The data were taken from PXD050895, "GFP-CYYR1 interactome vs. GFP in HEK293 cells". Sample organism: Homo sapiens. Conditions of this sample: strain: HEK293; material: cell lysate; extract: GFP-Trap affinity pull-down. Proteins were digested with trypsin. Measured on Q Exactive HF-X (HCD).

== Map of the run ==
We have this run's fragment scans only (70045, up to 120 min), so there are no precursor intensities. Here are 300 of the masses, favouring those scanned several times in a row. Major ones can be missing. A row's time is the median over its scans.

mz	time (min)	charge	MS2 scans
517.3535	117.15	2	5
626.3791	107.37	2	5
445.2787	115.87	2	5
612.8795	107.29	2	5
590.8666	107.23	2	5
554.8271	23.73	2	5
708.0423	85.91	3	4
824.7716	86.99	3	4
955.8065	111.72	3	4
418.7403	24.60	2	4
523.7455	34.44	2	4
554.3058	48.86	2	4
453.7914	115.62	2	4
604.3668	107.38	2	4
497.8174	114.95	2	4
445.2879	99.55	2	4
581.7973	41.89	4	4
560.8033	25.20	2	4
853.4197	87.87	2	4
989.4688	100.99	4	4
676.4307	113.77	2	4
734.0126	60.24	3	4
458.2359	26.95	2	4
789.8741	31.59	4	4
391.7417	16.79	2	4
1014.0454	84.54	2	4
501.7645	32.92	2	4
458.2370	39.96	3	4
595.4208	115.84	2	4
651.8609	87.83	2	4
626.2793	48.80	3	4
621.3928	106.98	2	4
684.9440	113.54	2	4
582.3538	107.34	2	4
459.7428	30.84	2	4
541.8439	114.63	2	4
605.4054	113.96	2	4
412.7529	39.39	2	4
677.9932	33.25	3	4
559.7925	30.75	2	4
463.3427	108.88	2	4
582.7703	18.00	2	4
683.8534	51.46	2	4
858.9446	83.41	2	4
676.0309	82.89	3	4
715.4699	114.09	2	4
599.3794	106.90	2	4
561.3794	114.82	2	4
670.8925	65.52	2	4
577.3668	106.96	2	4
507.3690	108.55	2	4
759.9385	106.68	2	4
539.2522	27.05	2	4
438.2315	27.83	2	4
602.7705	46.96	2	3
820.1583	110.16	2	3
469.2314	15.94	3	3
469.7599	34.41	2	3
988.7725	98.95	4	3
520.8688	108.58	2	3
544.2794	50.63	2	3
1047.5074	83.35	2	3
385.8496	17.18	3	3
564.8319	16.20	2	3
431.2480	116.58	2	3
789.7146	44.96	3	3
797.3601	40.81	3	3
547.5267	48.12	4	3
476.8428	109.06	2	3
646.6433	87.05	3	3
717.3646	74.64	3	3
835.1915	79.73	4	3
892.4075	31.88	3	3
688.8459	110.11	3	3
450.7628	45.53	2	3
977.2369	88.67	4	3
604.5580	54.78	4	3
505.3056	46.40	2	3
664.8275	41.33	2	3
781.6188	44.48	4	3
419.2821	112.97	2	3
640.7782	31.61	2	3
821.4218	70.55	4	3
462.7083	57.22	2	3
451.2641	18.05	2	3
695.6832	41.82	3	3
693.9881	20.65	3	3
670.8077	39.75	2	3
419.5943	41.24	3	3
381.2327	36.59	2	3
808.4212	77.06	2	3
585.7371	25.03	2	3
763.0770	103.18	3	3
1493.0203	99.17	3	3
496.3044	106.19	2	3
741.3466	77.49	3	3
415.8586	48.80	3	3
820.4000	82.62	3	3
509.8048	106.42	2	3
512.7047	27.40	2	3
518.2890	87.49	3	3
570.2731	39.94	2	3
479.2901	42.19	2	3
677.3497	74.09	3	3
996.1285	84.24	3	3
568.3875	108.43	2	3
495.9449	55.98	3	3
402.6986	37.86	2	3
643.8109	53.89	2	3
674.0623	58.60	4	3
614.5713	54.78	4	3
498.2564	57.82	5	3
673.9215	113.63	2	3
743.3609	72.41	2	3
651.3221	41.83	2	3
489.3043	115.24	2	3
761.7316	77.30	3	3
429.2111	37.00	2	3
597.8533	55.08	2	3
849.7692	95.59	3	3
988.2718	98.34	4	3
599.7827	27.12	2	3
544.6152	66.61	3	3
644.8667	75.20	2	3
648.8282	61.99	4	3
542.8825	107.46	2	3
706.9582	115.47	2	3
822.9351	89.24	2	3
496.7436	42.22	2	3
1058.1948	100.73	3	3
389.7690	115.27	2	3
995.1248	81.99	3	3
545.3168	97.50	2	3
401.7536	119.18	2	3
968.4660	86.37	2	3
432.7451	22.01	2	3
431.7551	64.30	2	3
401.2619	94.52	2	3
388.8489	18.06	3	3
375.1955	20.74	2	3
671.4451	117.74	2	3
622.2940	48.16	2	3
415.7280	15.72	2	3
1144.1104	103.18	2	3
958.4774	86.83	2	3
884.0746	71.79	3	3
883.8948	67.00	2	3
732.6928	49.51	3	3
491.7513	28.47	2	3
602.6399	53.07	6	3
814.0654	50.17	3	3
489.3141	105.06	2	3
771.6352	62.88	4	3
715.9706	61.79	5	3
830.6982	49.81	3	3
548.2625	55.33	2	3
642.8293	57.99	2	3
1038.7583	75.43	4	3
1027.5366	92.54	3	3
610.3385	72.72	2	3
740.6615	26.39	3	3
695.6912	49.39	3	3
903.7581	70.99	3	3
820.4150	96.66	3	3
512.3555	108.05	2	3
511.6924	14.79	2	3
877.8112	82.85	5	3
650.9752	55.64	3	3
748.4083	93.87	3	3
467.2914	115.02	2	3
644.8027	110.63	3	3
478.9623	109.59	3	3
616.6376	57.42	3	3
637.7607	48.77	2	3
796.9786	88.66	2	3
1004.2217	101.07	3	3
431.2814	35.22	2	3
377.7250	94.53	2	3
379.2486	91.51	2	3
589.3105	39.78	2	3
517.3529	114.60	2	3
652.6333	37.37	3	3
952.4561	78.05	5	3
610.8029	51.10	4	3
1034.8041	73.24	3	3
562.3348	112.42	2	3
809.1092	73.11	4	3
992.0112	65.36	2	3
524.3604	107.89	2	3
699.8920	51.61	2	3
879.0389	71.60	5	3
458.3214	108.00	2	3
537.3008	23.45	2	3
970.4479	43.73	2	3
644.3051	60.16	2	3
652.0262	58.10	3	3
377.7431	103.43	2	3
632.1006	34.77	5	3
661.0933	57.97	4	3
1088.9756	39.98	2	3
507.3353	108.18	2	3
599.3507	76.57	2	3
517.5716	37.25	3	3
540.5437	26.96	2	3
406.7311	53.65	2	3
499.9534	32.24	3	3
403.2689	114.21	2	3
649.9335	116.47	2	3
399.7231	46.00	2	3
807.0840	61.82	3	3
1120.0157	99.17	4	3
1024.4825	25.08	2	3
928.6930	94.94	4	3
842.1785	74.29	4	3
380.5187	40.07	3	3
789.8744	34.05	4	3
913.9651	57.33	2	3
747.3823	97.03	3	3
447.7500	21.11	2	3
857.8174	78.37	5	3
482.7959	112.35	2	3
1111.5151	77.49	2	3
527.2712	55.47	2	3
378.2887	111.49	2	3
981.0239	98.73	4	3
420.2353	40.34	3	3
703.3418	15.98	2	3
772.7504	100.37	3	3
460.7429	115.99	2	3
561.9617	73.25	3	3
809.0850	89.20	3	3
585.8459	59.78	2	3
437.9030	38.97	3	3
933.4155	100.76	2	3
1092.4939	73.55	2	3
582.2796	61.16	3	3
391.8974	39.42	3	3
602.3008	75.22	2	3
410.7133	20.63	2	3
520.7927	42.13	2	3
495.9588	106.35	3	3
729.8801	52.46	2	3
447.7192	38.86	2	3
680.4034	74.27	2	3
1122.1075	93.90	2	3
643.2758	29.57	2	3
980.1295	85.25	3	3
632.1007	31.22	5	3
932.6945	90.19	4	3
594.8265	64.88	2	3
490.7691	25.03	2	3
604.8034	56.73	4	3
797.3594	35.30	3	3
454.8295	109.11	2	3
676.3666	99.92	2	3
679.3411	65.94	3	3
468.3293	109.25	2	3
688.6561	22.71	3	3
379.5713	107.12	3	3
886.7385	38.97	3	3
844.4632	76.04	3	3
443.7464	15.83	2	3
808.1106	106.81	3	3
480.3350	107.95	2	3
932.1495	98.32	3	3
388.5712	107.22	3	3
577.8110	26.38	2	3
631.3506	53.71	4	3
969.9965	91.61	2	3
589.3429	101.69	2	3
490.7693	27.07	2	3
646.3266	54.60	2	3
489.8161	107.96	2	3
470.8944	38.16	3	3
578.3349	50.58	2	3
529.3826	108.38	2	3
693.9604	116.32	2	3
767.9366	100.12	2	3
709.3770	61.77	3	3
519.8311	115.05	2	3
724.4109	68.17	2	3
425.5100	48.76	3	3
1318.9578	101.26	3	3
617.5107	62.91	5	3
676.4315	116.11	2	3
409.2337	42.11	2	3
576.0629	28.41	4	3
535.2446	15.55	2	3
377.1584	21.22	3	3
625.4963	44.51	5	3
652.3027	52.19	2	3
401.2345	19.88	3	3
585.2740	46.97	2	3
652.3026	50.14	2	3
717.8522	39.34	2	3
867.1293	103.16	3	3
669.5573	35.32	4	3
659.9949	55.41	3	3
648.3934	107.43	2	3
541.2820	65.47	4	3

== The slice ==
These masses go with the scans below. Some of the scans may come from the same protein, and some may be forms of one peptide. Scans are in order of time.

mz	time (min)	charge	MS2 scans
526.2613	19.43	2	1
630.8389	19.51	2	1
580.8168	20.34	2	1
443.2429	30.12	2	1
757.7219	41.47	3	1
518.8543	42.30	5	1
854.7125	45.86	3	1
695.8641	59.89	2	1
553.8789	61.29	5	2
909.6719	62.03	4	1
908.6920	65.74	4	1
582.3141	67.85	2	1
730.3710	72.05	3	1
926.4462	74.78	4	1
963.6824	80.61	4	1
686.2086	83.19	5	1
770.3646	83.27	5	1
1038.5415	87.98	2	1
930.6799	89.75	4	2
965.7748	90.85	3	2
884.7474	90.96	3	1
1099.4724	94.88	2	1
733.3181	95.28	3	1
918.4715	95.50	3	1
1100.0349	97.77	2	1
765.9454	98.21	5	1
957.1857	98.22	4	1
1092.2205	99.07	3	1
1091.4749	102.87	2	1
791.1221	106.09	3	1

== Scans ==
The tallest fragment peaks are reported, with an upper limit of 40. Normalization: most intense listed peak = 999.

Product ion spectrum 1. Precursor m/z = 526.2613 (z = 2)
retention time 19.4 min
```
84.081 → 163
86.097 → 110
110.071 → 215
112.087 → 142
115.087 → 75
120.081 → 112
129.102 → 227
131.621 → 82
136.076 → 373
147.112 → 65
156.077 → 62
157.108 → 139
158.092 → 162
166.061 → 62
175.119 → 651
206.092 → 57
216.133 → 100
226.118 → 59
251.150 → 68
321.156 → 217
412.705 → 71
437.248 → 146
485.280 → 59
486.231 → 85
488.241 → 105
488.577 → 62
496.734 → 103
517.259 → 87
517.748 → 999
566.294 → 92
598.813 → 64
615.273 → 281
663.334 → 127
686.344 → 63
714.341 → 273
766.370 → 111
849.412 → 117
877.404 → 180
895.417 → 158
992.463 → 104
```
Labelled peaks:
112.09 → imm(R-NH3)
136.08 → imm(Y)
157.11 → y1-H2O
158.09 → y1-NH3
175.12 → y1
321.16 → y2-NH3
437.25 → y3
486.23 → b4
517.26 → parent-H2O²⁺
517.75 → parent-NH3²⁺
566.29 → y4
615.27 → b5
686.34 → a6
714.34 → b6
766.37 → y6
849.41 → a7
877.40 → b7
895.42 → y7
First choice: REAEEVYR
Confidence: 0.99
Protein: Putative RNA-binding protein Luc7-like 2 (LUC7L2, Q9Y383)

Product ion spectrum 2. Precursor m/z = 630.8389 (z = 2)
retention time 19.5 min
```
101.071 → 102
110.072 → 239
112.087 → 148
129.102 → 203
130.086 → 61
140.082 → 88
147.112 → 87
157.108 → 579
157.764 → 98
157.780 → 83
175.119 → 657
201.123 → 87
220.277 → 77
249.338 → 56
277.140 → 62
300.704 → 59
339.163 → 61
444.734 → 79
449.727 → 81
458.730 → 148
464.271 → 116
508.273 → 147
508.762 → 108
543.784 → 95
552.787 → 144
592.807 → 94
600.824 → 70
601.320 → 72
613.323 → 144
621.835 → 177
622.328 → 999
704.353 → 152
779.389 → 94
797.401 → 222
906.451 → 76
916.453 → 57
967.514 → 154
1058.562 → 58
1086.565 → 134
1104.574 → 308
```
Labelled peaks:
110.07 → imm(H)
112.09 → imm(R-NH3)
157.11 → y1-H2O
175.12 → y1
277.14 → b2-NH3
449.73 → b8-H2O²⁺
458.73 → b8²⁺
464.27 → b4
508.27 → b9²⁺
543.78 → b10²⁺
552.79 → y10²⁺
621.84 → parent-H2O²⁺
622.33 → parent-NH3²⁺
779.39 → b7
797.40 → y7
916.45 → b8
967.51 → y9
1058.56 → a10
1086.57 → b10
1104.57 → y10
First choice: RHGIPMSHVAR
Confidence: 0.99
Protein: Low molecular weight phosphotyrosine protein phosphatase (ACP1, P24666)

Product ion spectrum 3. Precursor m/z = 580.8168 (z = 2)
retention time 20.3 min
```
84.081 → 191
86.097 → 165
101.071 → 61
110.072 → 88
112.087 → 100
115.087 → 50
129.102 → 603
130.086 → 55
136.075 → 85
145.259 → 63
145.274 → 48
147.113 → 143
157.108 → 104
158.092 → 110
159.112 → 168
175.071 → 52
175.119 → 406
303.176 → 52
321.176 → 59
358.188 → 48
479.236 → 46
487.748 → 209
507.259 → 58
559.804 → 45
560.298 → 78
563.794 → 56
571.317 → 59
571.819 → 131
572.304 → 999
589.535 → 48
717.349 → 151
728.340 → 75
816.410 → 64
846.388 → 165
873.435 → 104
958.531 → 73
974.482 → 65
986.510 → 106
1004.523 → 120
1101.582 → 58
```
Labelled peaks:
86.10 → imm(L/I)
101.07 → imm(Q)
112.09 → imm(R-NH3)
157.11 → y1-H2O
158.09 → y1-NH3
175.12 → y1
560.30 → b4
571.82 → parent-H2O²⁺
572.30 → parent-NH3²⁺
816.41 → b6
873.44 → b7
986.51 → b8
1004.52 → y8
First choice: RFQQQQGLR
Confidence: 0.99
Protein: Phosphoribosylformylglycinamidine synthase (PFAS, O15067)

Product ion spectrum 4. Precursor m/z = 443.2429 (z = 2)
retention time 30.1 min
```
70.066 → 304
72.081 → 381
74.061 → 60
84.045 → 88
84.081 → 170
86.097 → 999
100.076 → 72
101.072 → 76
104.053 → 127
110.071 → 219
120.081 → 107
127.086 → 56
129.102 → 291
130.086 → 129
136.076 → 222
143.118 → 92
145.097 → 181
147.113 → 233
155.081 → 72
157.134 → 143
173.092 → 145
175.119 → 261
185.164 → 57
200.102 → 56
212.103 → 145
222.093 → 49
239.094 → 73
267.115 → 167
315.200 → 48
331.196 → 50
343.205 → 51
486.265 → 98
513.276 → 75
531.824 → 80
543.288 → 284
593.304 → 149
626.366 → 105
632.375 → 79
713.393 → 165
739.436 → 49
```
Labelled peaks:
70.07 → imm(P)
72.08 → imm(V)
74.06 → imm(T)
86.10 → imm(L/I)
145.10 → a2
155.08 → b2-H2O
173.09 → b2
175.12 → y1
212.10 → b3-H2O
486.27 → y4
543.29 → y5
713.39 → y7
First choice: ATGLGPVDR
Confidence: 0.99
Protein: Phosphoribosylformylglycinamidine synthase (PFAS, O15067)

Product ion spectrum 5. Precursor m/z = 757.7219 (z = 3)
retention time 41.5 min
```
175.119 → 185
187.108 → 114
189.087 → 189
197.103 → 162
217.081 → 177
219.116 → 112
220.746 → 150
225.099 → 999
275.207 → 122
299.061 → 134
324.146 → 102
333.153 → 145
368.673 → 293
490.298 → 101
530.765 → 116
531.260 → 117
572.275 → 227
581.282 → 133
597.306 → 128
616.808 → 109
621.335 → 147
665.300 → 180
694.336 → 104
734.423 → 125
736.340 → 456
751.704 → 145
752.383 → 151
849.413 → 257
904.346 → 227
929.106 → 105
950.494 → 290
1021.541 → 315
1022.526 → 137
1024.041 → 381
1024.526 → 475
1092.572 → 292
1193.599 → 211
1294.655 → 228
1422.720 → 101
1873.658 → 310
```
Labelled peaks:
189.09 → internal-SE-CO
197.10 → a2
217.08 → internal-SE
225.10 → b2
275.21 → y2
324.15 → b7-H2O²⁺
333.15 → b7²⁺
368.67 → b8²⁺
490.30 → y4
530.77 → b11-H2O²⁺
531.26 → b11-NH3²⁺
581.28 → b12-H2O²⁺
597.31 → y11²⁺
616.81 → b13-H2O²⁺
621.34 → y5
665.30 → b7
734.42 → y6
736.34 → b8
751.70 → parent-H2O³⁺
849.41 → b9
950.49 → y8
1021.54 → y9
1024.04 → y20²⁺
1092.57 → y10
1193.60 → y11
1294.66 → y12
1422.72 → y13
First choice: HSPAGSQALQTTAASELMSQKK
Confidence: 0.90
Protein: NF-X1-type zinc finger protein NFXL1 (NFXL1, Q6ZNB6)

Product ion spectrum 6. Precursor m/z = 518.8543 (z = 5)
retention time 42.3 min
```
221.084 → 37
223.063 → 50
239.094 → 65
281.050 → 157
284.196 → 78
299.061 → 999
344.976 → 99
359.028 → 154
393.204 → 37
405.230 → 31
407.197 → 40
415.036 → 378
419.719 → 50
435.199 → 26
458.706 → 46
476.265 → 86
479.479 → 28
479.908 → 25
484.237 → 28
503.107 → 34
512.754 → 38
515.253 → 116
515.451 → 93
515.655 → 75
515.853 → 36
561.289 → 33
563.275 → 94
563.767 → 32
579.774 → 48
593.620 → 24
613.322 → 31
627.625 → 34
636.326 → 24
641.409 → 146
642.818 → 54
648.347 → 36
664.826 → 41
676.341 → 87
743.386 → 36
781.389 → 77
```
Labelled peaks:
405.23 → y3
407.20 → b7²⁺
419.72 → y8²⁺
435.20 → b3
458.71 → b8²⁺
476.27 → y4
484.24 → y9²⁺
512.75 → y10²⁺
515.25 → b9²⁺
515.45 → parent-NH3⁵⁺
515.66 → parent-NH3⁵⁺ isotope
515.85 → parent-NH3⁵⁺ 2nd isotope
563.28 → y11²⁺
579.77 → b10²⁺
613.32 → y5
627.63 → b18³⁺
636.33 → b11²⁺
648.35 → a6
664.83 → b12²⁺
676.34 → b6
781.39 → y15²⁺
First choice: YRDAGLHCLELGHTGEAGPHAMVR
Confidence: 0.99
Protein: Phosphoribosylformylglycinamidine synthase (PFAS, O15067)

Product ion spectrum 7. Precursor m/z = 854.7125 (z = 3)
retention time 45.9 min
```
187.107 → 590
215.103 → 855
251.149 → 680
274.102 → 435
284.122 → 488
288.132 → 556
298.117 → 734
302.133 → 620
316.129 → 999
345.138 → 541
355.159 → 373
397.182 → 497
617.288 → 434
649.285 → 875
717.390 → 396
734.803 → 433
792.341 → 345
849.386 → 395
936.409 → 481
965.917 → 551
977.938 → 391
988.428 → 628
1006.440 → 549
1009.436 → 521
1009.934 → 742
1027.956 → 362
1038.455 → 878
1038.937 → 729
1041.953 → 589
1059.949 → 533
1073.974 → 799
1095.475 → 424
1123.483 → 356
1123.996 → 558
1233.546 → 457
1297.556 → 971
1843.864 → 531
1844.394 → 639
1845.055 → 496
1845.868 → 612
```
Labelled peaks:
187.11 → a2
215.10 → b2
274.10 → internal-DSA
284.12 → b3-H2O
302.13 → b3
345.14 → internal-DSAA
355.16 → b4-H2O
617.29 → y11-CH4SO²⁺
649.29 → y11²⁺
965.92 → y17²⁺
988.43 → y8
1009.44 → y18²⁺
1009.93 → y18²⁺ isotope
1027.96 → y19-CH4SO²⁺
1059.95 → y19²⁺
1095.48 → y20²⁺
1297.56 → y11
First choice: VDSAATSGYEIGNPPDYRGQSCM[Oxidation]K
Confidence: 0.90
Protein: Low molecular weight phosphotyrosine protein phosphatase (ACP1, P24666)

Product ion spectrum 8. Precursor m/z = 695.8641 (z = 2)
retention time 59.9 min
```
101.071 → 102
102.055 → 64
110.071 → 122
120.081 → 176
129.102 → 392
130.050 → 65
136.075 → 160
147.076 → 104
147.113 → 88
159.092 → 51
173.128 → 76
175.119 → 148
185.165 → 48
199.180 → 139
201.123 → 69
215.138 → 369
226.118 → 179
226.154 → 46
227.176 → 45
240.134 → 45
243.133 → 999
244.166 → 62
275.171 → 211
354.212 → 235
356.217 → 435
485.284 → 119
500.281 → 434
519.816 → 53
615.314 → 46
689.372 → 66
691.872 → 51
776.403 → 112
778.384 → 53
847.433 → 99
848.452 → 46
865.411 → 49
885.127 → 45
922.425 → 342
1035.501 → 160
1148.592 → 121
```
Labelled peaks:
101.07 → imm(Q)
102.06 → imm(E)
130.05 → y1-NH3
136.08 → imm(Y)
147.08 → y1
199.18 → internal-LL-CO
215.14 → a2
226.12 → internal-PQ
227.18 → internal-LL
243.13 → b2
275.17 → y2
354.21 → internal-PQK
356.22 → b3
500.28 → y4
615.31 → y5
922.43 → y8
1035.50 → y9
1148.59 → y10
First choice: IELLGSYDPQKQ
Confidence: 0.99
Protein: Low molecular weight phosphotyrosine protein phosphatase (ACP1, P24666)

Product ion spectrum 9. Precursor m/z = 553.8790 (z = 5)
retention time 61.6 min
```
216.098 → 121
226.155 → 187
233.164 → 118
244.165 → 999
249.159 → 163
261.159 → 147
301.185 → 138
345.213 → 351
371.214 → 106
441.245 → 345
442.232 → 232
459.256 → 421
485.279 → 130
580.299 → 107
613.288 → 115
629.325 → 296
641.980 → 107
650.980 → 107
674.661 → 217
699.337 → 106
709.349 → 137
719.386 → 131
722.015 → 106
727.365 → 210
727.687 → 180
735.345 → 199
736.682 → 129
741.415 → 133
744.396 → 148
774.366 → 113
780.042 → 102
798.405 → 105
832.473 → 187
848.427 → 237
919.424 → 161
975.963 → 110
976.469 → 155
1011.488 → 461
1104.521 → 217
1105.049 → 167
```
Labelled peaks: none made
First choice: not identified

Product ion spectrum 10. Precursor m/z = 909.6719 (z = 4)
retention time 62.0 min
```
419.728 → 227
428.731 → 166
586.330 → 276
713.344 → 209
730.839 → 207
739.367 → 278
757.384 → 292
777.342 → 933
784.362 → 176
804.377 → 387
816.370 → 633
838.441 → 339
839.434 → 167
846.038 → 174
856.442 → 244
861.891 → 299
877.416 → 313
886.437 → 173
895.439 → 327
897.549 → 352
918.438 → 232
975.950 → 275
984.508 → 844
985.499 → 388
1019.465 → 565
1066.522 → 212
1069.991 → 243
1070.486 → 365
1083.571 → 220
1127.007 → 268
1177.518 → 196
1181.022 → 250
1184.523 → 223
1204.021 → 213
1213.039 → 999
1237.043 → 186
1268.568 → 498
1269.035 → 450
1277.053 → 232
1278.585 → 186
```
Labelled peaks:
713.34 → y6-CH4SO
730.84 → y13²⁺
739.37 → b10-H2O
757.38 → b10
777.34 → y6
804.38 → y14²⁺
838.44 → b11-H2O
856.44 → b11
861.89 → y15²⁺
886.44 → y16-CH4SO²⁺
918.44 → y16²⁺
975.95 → y17²⁺
984.51 → b12
1019.47 → y18²⁺
1069.99 → y19²⁺
1070.49 → y19²⁺ isotope
1083.57 → b13
1127.01 → y20²⁺
1184.52 → y21²⁺
1204.02 → y22-H2O²⁺
1213.04 → y22²⁺
1268.57 → y23-NH3²⁺
1277.05 → y23²⁺
First choice: IGVGGGAASSVQVQGDNTSDLDFGAVQRGDPEM[Oxidation]EQK
Confidence: 0.90
Protein: Phosphoribosylformylglycinamidine synthase (PFAS, O15067)

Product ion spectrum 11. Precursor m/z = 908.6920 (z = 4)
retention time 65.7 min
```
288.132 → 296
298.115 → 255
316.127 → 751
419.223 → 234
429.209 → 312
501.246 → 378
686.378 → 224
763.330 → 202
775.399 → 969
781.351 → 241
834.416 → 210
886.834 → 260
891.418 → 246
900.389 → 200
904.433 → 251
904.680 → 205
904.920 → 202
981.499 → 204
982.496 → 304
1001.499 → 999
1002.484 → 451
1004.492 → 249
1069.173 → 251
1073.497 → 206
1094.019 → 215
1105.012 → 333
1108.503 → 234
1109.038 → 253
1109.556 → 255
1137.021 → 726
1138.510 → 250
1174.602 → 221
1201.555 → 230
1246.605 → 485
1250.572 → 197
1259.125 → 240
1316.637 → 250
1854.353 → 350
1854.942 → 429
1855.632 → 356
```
Labelled peaks:
288.13 → a2
298.12 → b2-H2O
316.13 → b2
429.21 → b3
501.25 → y9²⁺
775.40 → y7
891.42 → y16²⁺
904.43 → y8
1001.50 → y9
1004.49 → b28³⁺
1105.01 → y21-CH4SO²⁺
1108.50 → y20²⁺
1137.02 → y21²⁺
1201.56 → y11
1246.61 → b11
1250.57 → y24²⁺
First choice: EWIKPIMFSGGIGSM[Oxidation]EADHISKEAPEPGM[Oxidation]EVVK
Confidence: 0.90
Protein: Phosphoribosylformylglycinamidine synthase (PFAS, O15067)

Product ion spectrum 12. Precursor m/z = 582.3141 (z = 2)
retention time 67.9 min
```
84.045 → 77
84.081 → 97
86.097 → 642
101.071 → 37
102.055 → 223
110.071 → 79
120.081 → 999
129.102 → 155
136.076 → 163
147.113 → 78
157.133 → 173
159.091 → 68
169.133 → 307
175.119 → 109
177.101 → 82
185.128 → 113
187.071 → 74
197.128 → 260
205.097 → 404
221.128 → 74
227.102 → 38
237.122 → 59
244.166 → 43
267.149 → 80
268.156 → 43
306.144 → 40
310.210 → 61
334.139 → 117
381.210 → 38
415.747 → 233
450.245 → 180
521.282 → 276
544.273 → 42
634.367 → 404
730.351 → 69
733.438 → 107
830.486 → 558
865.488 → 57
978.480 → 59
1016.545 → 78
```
Labelled peaks:
84.05 → imm(E-H2O)
86.10 → imm(L/I)
102.06 → imm(E)
120.08 → imm(F)
157.13 → internal-LA-CO
169.13 → internal-PV-CO
175.12 → y1
177.10 → a2
185.13 → internal-LA
187.07 → internal-GE
197.13 → internal-PV
205.10 → b2
227.10 → internal-EP
306.14 → a3
310.21 → internal-PVL
334.14 → b3
415.75 → y8²⁺
450.25 → y4
521.28 → y5
634.37 → y6
733.44 → y7
830.49 → y8
1016.55 → y10
First choice: FGEPVLAGFAR
Confidence: 0.99
Protein: Phosphoribosylformylglycinamidine synthase (PFAS, O15067)

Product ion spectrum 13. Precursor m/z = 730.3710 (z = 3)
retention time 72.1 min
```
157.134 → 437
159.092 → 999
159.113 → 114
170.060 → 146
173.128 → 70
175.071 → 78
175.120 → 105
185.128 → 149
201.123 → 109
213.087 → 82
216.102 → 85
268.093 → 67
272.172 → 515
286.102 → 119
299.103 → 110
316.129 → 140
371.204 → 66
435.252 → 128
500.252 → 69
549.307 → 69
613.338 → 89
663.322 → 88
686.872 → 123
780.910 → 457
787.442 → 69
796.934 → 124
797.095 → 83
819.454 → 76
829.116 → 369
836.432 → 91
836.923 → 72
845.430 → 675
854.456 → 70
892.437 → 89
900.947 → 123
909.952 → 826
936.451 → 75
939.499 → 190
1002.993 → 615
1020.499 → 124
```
Labelled peaks:
157.13 → a2
159.09 → imm(W)
175.12 → y1
185.13 → b2
272.17 → y2
316.13 → internal-WE
371.20 → b3
435.25 → y7²⁺
500.25 → b4
549.31 → y9²⁺
613.34 → y10²⁺
686.87 → y11²⁺
780.91 → y13²⁺
836.43 → y14-H2O²⁺
836.92 → y14-NH3²⁺
845.43 → y14²⁺
900.95 → y15-H2O²⁺
909.95 → y15²⁺
1002.99 → y16²⁺
First choice: ALWEETSFQLDRLQAEPR
Confidence: 0.99
Protein: Phosphoribosylformylglycinamidine synthase (PFAS, O15067)

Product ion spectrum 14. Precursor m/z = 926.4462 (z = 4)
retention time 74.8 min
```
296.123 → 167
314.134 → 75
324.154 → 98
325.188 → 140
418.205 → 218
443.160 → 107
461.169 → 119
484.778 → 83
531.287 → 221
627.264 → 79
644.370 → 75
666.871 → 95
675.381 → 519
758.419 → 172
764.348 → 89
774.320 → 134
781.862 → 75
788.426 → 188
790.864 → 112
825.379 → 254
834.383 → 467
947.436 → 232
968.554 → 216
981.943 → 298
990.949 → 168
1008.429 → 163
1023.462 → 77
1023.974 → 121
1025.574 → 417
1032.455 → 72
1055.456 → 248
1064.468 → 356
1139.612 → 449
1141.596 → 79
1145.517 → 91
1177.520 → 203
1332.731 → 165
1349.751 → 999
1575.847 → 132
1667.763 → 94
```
Labelled peaks:
314.13 → b5²⁺
324.15 → internal-PEP
325.19 → internal-PLN
418.21 → y4
461.17 → internal-PESM[Oxidation]
484.78 → y9²⁺
531.29 → y5
627.26 → b5
644.37 → y6
666.87 → y13-NH3²⁺
675.38 → y13²⁺
758.42 → y7
774.32 → b6
781.86 → b13-H2O²⁺
788.43 → y15²⁺
790.86 → b13²⁺
825.38 → b14-H2O²⁺
834.38 → b14²⁺
947.44 → b16²⁺
968.55 → y9
981.94 → b17-H2O²⁺
990.95 → b17²⁺
1008.43 → b8
1025.57 → y10
1055.46 → b18-H2O²⁺
1064.47 → b18²⁺
1139.61 → y11
1177.52 → b20²⁺
1332.73 → y13-NH3
1349.75 → y13
1575.85 → y15
1667.76 → b14
First choice: MTEQHFPHPIQSFSPESM[Oxidation]PEPLNGPINILGEGR
Confidence: 0.99
Protein: Phosphoribosylformylglycinamidine synthase (PFAS, O15067)

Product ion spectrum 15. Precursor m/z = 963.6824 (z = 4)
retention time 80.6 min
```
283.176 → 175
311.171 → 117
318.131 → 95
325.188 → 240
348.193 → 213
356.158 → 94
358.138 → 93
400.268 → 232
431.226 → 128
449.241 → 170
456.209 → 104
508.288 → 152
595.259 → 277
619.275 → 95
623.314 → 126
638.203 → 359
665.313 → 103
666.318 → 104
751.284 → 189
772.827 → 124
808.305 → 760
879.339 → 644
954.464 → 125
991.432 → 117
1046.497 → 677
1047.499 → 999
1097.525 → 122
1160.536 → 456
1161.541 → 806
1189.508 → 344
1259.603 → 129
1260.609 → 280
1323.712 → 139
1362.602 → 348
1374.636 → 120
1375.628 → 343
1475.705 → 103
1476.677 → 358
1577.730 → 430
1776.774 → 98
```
Labelled peaks: none made
First choice: no reliable match

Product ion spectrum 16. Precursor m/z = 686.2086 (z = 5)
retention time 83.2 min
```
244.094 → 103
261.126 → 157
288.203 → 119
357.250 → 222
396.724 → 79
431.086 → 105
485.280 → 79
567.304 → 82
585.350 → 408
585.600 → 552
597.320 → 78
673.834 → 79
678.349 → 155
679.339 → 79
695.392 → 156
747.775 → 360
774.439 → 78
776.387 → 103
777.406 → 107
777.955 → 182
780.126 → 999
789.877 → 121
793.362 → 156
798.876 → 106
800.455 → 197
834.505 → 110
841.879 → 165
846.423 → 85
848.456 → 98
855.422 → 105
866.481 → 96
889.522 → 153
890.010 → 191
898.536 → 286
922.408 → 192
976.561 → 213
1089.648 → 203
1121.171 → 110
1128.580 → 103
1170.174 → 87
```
Labelled peaks:
396.72 → b7²⁺
695.39 → b6
747.78 → y21³⁺
780.13 → y22³⁺
976.56 → b9
1089.65 → b10
First choice: KPPMLQPLALPPGLSVHQALERVLRLPAVASK
Confidence: 0.60
Protein: Phosphoribosylformylglycinamidine synthase (PFAS, O15067), if the peptide is right

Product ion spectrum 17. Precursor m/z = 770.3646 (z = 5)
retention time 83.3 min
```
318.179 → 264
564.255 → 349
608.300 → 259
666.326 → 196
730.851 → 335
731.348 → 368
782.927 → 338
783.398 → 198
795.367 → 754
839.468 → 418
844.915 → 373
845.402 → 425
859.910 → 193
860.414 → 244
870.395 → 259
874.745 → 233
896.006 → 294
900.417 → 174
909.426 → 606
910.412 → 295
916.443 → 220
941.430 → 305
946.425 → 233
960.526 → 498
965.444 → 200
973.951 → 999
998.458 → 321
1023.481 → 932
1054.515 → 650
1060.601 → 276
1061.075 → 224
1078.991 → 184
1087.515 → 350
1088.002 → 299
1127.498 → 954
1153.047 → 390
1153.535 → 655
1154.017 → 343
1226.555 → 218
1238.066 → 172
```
Labelled peaks:
318.18 → internal-FGI
564.26 → b10²⁺
608.30 → b5
666.33 → y11²⁺
730.85 → y12²⁺
731.35 → y12²⁺ isotope
795.37 → y13²⁺
844.92 → y14²⁺
870.40 → b7
874.75 → y22³⁺
900.42 → y15-H2O²⁺
909.43 → y15²⁺
941.43 → b8
965.44 → y16-NH3²⁺
973.95 → y16²⁺
998.46 → b9
1023.48 → y17²⁺
1078.99 → y18-NH3²⁺
1087.52 → y18²⁺
1127.50 → b10
1153.05 → y19²⁺
1226.56 → b11
1238.07 → y21²⁺
First choice: LEHEVFDAGEVFGIMQVEEVEEEEDEAAREVRK
Confidence: 0.99
Protein: Tubulin--tyrosine ligase-like protein 12 (TTLL12, Q14166)

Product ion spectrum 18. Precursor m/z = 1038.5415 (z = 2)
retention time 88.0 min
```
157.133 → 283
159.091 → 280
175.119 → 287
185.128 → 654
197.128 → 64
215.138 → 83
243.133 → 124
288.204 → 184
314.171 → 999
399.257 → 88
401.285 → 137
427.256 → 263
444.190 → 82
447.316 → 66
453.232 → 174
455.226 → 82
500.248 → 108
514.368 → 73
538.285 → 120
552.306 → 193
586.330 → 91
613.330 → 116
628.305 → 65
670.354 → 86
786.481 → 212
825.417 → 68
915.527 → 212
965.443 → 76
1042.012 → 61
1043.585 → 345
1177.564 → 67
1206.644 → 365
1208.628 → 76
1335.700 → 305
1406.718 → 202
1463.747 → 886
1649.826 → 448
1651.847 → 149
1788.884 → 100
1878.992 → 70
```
Labelled peaks:
157.13 → a2
159.09 → imm(W)
175.12 → y1
185.13 → b2
215.14 → internal-LE-CO
243.13 → internal-LE
288.20 → y2
314.17 → b3
399.26 → a4
401.29 → y3
427.26 → b4
444.19 → internal-WGAE
514.37 → y4
613.33 → b5
670.35 → b6
786.48 → y7
825.42 → y14²⁺
915.53 → y8
1043.59 → y9
1206.64 → y10
1335.70 → y11
1406.72 → y12
1463.75 → y13
1649.83 → y14
1788.88 → b16
First choice: ALEIWGAEYQESNALLLR
Confidence: 0.99
Protein: Phosphoribosylformylglycinamidine synthase (PFAS, O15067)

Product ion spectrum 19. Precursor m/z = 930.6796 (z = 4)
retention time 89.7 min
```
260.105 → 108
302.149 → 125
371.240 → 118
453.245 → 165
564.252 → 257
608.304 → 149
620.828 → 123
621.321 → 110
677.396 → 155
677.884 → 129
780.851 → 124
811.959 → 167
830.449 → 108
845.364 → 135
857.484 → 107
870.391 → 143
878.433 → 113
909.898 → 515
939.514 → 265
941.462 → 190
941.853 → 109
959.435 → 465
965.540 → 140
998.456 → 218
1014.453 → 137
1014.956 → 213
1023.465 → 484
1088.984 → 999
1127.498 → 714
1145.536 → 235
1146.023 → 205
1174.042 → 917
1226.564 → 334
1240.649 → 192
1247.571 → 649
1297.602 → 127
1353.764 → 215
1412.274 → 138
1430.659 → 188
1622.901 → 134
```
Relative to scan 17, this peptide measures about 128.10 Da lighter. Recurring here: that scan's b5, b7, b9, b10, b10²⁺ and b11. Moved by the same mass, divided by the ion's charge: that scan's y14²⁺ to 780.85 (y13²⁺ here), y16²⁺ to 909.90 (y15²⁺ here), y17²⁺ to 959.44 (y16²⁺ here), y18²⁺ to 1023.47 (y17²⁺ here), y19²⁺ to 1088.98 (y18²⁺ here).
Labelled peaks:
260.11 → internal-MQ
564.25 → b10²⁺
608.30 → b5
780.85 → y13²⁺
830.45 → y7
870.39 → b7
909.90 → y15²⁺
959.44 → y16²⁺
998.46 → b9
1014.45 → y17-H2O²⁺
1014.96 → y17-NH3²⁺
1023.47 → y17²⁺
1088.98 → y18²⁺
1127.50 → b10
1145.54 → y19²⁺
1174.04 → y20²⁺
1226.56 → b11
1247.57 → y21²⁺
1430.66 → b13
First choice: LEHEVFDAGEVFGIMQVEEVEEEEDEAAREVR
Confidence: 0.90
Protein: Tubulin--tyrosine ligase-like protein 12 (TTLL12, Q14166)

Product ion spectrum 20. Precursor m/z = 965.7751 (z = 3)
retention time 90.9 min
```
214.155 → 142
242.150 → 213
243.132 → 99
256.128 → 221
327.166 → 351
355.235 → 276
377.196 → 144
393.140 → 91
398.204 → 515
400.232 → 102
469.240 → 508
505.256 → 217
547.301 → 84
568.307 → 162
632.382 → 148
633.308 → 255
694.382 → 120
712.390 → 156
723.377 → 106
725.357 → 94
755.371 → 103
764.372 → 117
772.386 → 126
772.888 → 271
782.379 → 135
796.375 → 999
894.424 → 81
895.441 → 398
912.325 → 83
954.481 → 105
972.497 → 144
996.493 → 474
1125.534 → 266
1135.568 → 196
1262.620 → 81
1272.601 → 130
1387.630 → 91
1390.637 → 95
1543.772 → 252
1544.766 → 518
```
Labelled peaks:
214.16 → a2
242.15 → b2
243.13 → internal-IE
355.24 → b3
377.20 → y3
505.26 → y4
633.31 → y5
694.38 → b6-H2O
712.39 → b6
796.38 → y6
895.44 → y7
954.48 → b8-H2O
972.50 → b8
996.49 → y8
1125.53 → y9
1135.57 → b9
1272.60 → y10
1387.63 → y11
First choice: QLIIEDPYYGNDSDFETVYQQCVR
Confidence: 0.99
Protein: Low molecular weight phosphotyrosine protein phosphatase (ACP1, P24666)

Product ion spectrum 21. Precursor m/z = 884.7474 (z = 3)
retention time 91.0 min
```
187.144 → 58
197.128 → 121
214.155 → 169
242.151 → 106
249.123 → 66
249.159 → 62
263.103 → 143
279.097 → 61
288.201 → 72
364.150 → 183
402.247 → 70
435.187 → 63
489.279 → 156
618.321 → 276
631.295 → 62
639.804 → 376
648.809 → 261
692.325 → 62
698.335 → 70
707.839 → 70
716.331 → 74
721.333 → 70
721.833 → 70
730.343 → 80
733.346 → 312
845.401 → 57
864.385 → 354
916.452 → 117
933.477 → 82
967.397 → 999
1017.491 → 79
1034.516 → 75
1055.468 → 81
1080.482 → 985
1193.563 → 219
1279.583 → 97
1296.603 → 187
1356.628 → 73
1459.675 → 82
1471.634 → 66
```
Labelled peaks:
214.16 → a2
242.15 → b2
249.12 → internal-TF
263.10 → internal-DF
279.10 → internal-DY
288.20 → y2
364.15 → internal-TFD
402.25 → y3
435.19 → internal-DFAT
489.28 → y4
618.32 → y5
639.80 → b11-H2O²⁺
648.81 → b11²⁺
698.34 → b6-NH3
721.33 → b12-H2O²⁺
721.83 → b12-NH3²⁺
730.34 → b12²⁺
733.35 → y6
845.40 → b7-NH3
864.39 → y7
916.45 → b8-NH3
933.48 → b8
967.40 → y8
1017.49 → b9-NH3
1034.52 → b9
1080.48 → y9
1193.56 → y10
1279.58 → b11-NH3
1296.60 → b11
1356.63 → y11
1459.68 → b12
First choice: QITKEDFATFDYILCMDESNLR
Confidence: 0.99
Protein: Low molecular weight phosphotyrosine protein phosphatase (ACP1, P24666)

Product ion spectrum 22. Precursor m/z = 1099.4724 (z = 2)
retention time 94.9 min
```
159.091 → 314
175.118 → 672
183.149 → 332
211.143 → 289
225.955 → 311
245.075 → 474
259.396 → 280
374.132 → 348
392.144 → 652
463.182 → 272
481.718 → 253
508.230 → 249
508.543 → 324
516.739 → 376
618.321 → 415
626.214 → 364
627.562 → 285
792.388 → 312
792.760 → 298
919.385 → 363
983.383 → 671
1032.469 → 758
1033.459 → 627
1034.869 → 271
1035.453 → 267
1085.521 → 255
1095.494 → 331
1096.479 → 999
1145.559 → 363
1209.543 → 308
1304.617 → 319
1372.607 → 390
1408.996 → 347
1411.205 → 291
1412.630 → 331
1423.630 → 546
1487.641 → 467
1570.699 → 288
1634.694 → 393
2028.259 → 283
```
Labelled peaks:
175.12 → y1
245.08 → b2
374.13 → b3-H2O
392.14 → b3
463.18 → b4
618.32 → y5
919.39 → y8-CH4SO
983.38 → y8
1032.47 → y9-CH4SO
1096.48 → y9
1145.56 → y10-CH4SO
1209.54 → y10
1372.61 → y11
1487.64 → y12
1634.69 → y13
First choice: EDFATFDYILCM[Oxidation]DESNLR
Confidence: 0.99
Protein: Low molecular weight phosphotyrosine protein phosphatase (ACP1, P24666)

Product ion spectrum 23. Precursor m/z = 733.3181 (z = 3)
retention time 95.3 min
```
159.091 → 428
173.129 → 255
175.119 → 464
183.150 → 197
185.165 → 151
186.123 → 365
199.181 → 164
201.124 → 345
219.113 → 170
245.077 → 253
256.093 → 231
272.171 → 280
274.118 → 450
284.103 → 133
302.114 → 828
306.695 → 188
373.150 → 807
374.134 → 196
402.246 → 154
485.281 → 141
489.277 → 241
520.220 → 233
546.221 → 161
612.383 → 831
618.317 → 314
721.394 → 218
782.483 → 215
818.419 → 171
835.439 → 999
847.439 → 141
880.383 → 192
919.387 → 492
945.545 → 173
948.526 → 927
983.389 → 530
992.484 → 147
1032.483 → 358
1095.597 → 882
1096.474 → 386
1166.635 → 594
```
Same neutral mass as scan 22, in a different charge state and at about the same time. The peaks in common include that scan's b2, y1, y5, y8 and y9.
Labelled peaks:
175.12 → y1
245.08 → b2
374.13 → b3-H2O
402.25 → y3
489.28 → y4
546.22 → b5-H2O
618.32 → y5
880.38 → y7
919.39 → y8-CH4SO
983.39 → y8
1032.48 → y9-CH4SO
1096.47 → y9
First choice: EDFATFDYILCM[Oxidation]DESNLR
Confidence: 0.90
Protein: Low molecular weight phosphotyrosine protein phosphatase (ACP1, P24666)

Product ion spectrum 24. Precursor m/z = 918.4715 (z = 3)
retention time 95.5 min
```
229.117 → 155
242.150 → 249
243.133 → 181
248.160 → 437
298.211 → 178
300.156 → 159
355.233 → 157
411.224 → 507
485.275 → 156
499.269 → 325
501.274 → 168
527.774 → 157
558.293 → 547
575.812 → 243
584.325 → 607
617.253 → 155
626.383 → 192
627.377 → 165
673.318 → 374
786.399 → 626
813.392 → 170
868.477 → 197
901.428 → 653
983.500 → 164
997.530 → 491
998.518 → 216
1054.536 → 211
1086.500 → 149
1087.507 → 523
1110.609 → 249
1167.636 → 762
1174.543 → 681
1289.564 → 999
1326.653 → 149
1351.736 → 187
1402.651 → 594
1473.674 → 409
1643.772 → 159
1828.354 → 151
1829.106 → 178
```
Labelled peaks:
229.12 → internal-LD
242.15 → internal-GLA
243.13 → internal-LE
248.16 → y2
298.21 → b3
300.16 → internal-ELG
355.23 → internal-LGLA
411.22 → y3
499.27 → b9²⁺
558.29 → y4
575.81 → b11-NH3²⁺
584.33 → b11²⁺
626.38 → b6
673.32 → y5
786.40 → y6
813.39 → y14-H2O²⁺
868.48 → b8
901.43 → y7
997.53 → b9
1087.51 → y8
1110.61 → b10
1167.64 → b11
1174.54 → y9
1289.56 → y10
1351.74 → b13
1402.65 → y11
1473.67 → y12
1643.77 → y14
First choice: LALEKANQELGLALDSWDLDFYTK
Confidence: 0.99
Protein: Phosphoribosylformylglycinamidine synthase (PFAS, O15067)

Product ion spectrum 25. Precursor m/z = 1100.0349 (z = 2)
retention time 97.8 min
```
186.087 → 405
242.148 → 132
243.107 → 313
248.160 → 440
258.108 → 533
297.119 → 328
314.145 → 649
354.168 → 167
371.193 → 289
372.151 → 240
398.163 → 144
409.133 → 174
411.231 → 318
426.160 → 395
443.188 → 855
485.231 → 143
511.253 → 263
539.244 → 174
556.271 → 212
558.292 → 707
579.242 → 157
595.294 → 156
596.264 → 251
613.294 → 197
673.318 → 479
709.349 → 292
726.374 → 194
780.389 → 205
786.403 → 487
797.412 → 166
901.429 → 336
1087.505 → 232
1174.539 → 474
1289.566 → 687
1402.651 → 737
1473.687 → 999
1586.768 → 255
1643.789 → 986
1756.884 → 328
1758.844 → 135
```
Relative to scan 24, the neutral mass is about 554.34 Da lighter. Shared peaks include that scan's y6, y7, y8, y9, y10, y11, y12 and y14. Shifted by that mass: that scan's b8 to 314.15 (b3 here), b9 to 443.19 (b4 here), b10 to 556.27 (b5 here), b11 to 613.29 (b6 here), b13 to 797.41 (b8 here).
Labelled peaks:
186.09 → b2
242.15 → internal-GLA
243.11 → internal-NQ
248.16 → y2
258.11 → internal-QE
297.12 → b3-NH3
314.15 → b3
371.19 → internal-QEL
372.15 → internal-NQE
426.16 → b4-NH3
443.19 → b4
485.23 → internal-NQEL
539.24 → b5-NH3
556.27 → b5
558.29 → y4
596.26 → b6-NH3
613.29 → b6
673.32 → y5
709.35 → b7-NH3
726.37 → b7
780.39 → b8-NH3
786.40 → y6
797.41 → b8
901.43 → y7
1087.51 → y8
1174.54 → y9
1289.57 → y10
1402.65 → y11
1473.69 → y12
1586.77 → y13
1643.79 → y14
1756.88 → y15
First choice: ANQELGLALDSWDLDFYTK
Confidence: 0.99
Protein: Phosphoribosylformylglycinamidine synthase (PFAS, O15067)

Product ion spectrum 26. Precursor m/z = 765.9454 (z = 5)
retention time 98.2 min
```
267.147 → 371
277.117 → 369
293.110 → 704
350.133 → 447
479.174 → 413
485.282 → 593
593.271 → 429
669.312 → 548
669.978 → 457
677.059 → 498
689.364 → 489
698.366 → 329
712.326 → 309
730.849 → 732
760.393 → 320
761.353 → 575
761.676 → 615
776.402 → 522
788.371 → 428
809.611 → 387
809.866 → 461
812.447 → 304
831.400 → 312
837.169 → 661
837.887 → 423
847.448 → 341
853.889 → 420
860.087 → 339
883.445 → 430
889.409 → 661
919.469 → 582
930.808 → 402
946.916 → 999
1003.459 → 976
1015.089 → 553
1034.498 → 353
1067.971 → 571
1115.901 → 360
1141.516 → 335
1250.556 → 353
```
Labelled peaks:
277.12 → internal-FE
293.11 → internal-YE
350.13 → b3
479.17 → b4
593.27 → y15³⁺
669.31 → y17³⁺
712.33 → y18³⁺
730.85 → y12²⁺
761.35 → y19³⁺
788.37 → y13²⁺
853.89 → y14²⁺
889.41 → y15²⁺
946.92 → y16²⁺
1003.46 → y17²⁺
1067.97 → y18²⁺
1141.52 → y19²⁺
1250.56 → b11
First choice: ADYEIASKEQDFFFELDAMDHLQSFIADCDRR
Confidence: 0.90
Protein: Putative RNA-binding protein Luc7-like 2 (LUC7L2, Q9Y383)

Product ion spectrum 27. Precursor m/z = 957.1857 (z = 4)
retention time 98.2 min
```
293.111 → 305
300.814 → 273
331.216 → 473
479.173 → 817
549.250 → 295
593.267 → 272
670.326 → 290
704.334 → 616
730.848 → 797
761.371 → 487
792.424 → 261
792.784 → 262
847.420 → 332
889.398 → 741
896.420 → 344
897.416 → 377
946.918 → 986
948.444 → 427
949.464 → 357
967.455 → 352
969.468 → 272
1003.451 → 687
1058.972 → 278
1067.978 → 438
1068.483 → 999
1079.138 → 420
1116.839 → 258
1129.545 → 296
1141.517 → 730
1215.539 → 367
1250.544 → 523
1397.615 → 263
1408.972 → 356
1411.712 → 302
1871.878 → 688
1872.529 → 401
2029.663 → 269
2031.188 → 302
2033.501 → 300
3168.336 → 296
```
Same neutral mass as scan 26, in a different charge state and at about the same time. The peaks in common include that scan's b11, y12²⁺, y15²⁺, y15³⁺, y16²⁺, y17²⁺, y18²⁺ and y19²⁺.
Labelled peaks:
293.11 → internal-YE
331.22 → y2
479.17 → b4
549.25 → y4
593.27 → y15³⁺
730.85 → y12²⁺
889.40 → y15²⁺
946.92 → y16²⁺
967.46 → b16²⁺
1003.45 → y17²⁺
1058.97 → y18-H2O²⁺
1067.98 → y18²⁺
1068.48 → y18²⁺ isotope
1141.52 → y19²⁺
1250.54 → b11
1397.62 → b12
First choice: ADYEIASKEQDFFFELDAMDHLQSFIADCDRR
Confidence: 0.90
Protein: Putative RNA-binding protein Luc7-like 2 (LUC7L2, Q9Y383)

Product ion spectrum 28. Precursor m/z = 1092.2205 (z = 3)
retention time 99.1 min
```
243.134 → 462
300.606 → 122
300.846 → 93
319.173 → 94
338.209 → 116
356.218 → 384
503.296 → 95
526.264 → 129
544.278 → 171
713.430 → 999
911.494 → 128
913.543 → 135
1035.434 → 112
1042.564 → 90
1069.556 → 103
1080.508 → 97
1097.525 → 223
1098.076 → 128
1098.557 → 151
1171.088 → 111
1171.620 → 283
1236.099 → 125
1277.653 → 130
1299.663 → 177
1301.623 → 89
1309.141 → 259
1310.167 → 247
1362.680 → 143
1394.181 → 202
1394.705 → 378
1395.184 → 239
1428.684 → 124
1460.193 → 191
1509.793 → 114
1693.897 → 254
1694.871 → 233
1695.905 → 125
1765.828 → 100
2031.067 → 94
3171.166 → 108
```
Labelled peaks:
243.13 → b2
319.17 → y3
338.21 → b3-H2O
356.22 → b3
503.30 → y5
526.26 → b5-H2O
544.28 → b5
713.43 → y7
911.49 → y17²⁺
913.54 → y9
1080.51 → b9
1171.09 → y21²⁺
1171.62 → y11
1309.14 → y23²⁺
1394.18 → y25²⁺
1693.90 → y16
First choice: ELLMGIFEM[Oxidation]GWEKPSPIQEESIPIALSGR with an M+1 precursor
Confidence: 0.60
Other contenders: ELLMGIFEM[Oxidation]GWEKPSPIQ[Deamidated]EESIPIALSGR - 0.15
A deamidated peptide is hard to tell from a heavier isotope of the unmodified one.
Protein: Probable ATP-dependent RNA helicase DDX6 (DDX6, P26196), if the peptide is right

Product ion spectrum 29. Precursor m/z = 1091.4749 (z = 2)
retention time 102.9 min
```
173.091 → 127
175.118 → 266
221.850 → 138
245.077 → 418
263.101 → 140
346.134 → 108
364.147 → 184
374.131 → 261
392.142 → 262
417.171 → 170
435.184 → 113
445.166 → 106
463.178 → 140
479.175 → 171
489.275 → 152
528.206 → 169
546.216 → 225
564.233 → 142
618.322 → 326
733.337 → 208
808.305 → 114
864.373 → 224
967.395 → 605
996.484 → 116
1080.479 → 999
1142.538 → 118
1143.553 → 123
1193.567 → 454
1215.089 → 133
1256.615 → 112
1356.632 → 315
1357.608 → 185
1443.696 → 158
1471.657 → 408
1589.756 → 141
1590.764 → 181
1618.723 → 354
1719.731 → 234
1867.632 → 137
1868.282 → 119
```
Relative to scan 22, the neutral mass is about 16.00 Da lighter. Shared peaks include that scan's b2, b3, b4, y1 and y5. Shifted by that mass: that scan's y8 to 967.40, y9 to 1080.48, y10 to 1193.57, y11 to 1356.63, y12 to 1471.66.
Labelled peaks:
173.09 → internal-AT
175.12 → y1
245.08 → b2
263.10 → internal-DF
364.15 → a3
374.13 → b3-H2O
392.14 → b3
435.18 → a4
445.17 → b4-H2O
463.18 → b4
489.28 → y4
546.22 → b5-H2O
564.23 → b5
618.32 → y5
733.34 → y6
808.31 → b7-H2O
864.37 → y7
967.40 → y8
1080.48 → y9
1193.57 → y10
1356.63 → y11
1471.66 → y12
1618.72 → y13
First choice: EDFATFDYILCMDESNLR
Confidence: 0.99
Protein: Low molecular weight phosphotyrosine protein phosphatase (ACP1, P24666)

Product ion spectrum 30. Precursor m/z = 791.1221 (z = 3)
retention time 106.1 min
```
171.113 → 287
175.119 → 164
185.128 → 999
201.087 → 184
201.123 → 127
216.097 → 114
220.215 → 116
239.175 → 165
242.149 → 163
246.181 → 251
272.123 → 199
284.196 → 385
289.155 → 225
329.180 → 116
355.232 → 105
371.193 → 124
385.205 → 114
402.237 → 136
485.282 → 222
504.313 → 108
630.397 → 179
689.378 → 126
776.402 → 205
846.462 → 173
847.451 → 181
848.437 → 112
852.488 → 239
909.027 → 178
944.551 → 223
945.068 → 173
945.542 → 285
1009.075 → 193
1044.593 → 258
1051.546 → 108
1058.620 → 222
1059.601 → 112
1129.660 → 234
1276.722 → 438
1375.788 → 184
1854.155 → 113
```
Labelled peaks:
171.11 → internal-AV
185.13 → b2
201.09 → internal-AE
201.12 → internal-VT
216.10 → internal-TN
242.15 → internal-AVA
246.18 → y2
272.12 → internal-AEA
284.20 → b3
329.18 → internal-LTN
355.23 → b4
371.19 → internal-AVAE
385.21 → internal-AEAL
630.40 → y5
846.46 → y7
852.49 → y15²⁺
909.03 → y16²⁺
944.55 → y17²⁺
945.54 → y8
1009.08 → y18²⁺
1044.59 → y19²⁺
1058.62 → y9
1129.66 → y10
1276.72 → y11
1375.79 → y12
First choice: LAVAEALTNLVFALVTDLRDVK
Confidence: 0.99
Protein: Phosphoribosylformylglycinamidine synthase (PFAS, O15067)

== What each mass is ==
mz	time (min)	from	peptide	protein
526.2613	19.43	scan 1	REAEEVYR	LUC7L2
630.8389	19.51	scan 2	RHGIPMSHVAR	ACP1
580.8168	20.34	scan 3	RFQQQQGLR	PFAS
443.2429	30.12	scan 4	ATGLGPVDR	PFAS
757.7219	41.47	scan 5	HSPAGSQALQTTAASELMSQKK	NFXL1
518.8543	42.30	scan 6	YRDAGLHCLELGHTGEAGPHAMVR	PFAS
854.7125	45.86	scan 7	VDSAATSGYEIGNPPDYRGQSCM[Oxidation]K	ACP1
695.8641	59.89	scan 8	IELLGSYDPQKQ	ACP1
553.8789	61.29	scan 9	unlabelled	-
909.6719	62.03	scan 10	IGVGGGAASSVQVQGDNTSDLDFGAVQRGDPEM[Oxidation]EQK	PFAS
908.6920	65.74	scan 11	EWIKPIMFSGGIGSM[Oxidation]EADHISKEAPEPGM[Oxidation]EVVK	PFAS
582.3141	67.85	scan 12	FGEPVLAGFAR	PFAS
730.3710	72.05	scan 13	ALWEETSFQLDRLQAEPR	PFAS
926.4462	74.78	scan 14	MTEQHFPHPIQSFSPESM[Oxidation]PEPLNGPINILGEGR	PFAS
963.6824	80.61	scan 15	unlabelled	-
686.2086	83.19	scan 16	KPPMLQPLALPPGLSVHQALERVLRLPAVASK (uncertain)	PFAS, if the peptide is right
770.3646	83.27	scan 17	LEHEVFDAGEVFGIMQVEEVEEEEDEAAREVRK	TTLL12
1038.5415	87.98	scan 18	ALEIWGAEYQESNALLLR	PFAS
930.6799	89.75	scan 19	LEHEVFDAGEVFGIMQVEEVEEEEDEAAREVR	TTLL12
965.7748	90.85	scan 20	QLIIEDPYYGNDSDFETVYQQCVR	ACP1
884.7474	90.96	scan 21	QITKEDFATFDYILCMDESNLR	ACP1
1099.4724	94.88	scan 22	EDFATFDYILCM[Oxidation]DESNLR	ACP1
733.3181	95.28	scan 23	EDFATFDYILCM[Oxidation]DESNLR	ACP1
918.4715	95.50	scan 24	LALEKANQELGLALDSWDLDFYTK	PFAS
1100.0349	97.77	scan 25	ANQELGLALDSWDLDFYTK	PFAS
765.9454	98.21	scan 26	ADYEIASKEQDFFFELDAMDHLQSFIADCDRR	LUC7L2
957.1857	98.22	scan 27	ADYEIASKEQDFFFELDAMDHLQSFIADCDRR	LUC7L2
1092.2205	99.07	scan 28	ELLMGIFEM[Oxidation]GWEKPSPIQEESIPIALSGR with an M+1 precursor (uncertain)	DDX6, if the peptide is right
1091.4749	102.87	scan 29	EDFATFDYILCMDESNLR	ACP1
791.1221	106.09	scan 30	LAVAEALTNLVFALVTDLRDVK	PFAS

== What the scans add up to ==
- Scans 1, 26 and 27: 2 peptides of Putative RNA-binding protein Luc7-like 2 (LUC7L2, Q9Y383). These scans cover residues 69-100 and 167-174 of its 392 residues.
- Scans 2, 7, 8, 20, 21, 22, 23 and 29: 6 peptides of Low molecular weight phosphotyrosine protein phosphatase (ACP1, P24666). These scans cover residues 42-98 and 114-148 of its 158 residues.
- Scans 3, 4, 6, 10, 11, 12, 13, 14, 18, 24, 25 and 30: 12 peptides of Phosphoribosylformylglycinamidine synthase (PFAS, O15067). These scans cover residues 110-118, 149-205, 294-302, 396-406, 419-451, 459-494, 551-568, 742-763, 968-991 and 1009-1026 of its 1338 residues. Scan 16 may belong here too.
- Scans 17 and 19: 2 peptides of Tubulin--tyrosine ligase-like protein 12 (TTLL12, Q14166). These scans cover residues 56-88 of its 644 residues.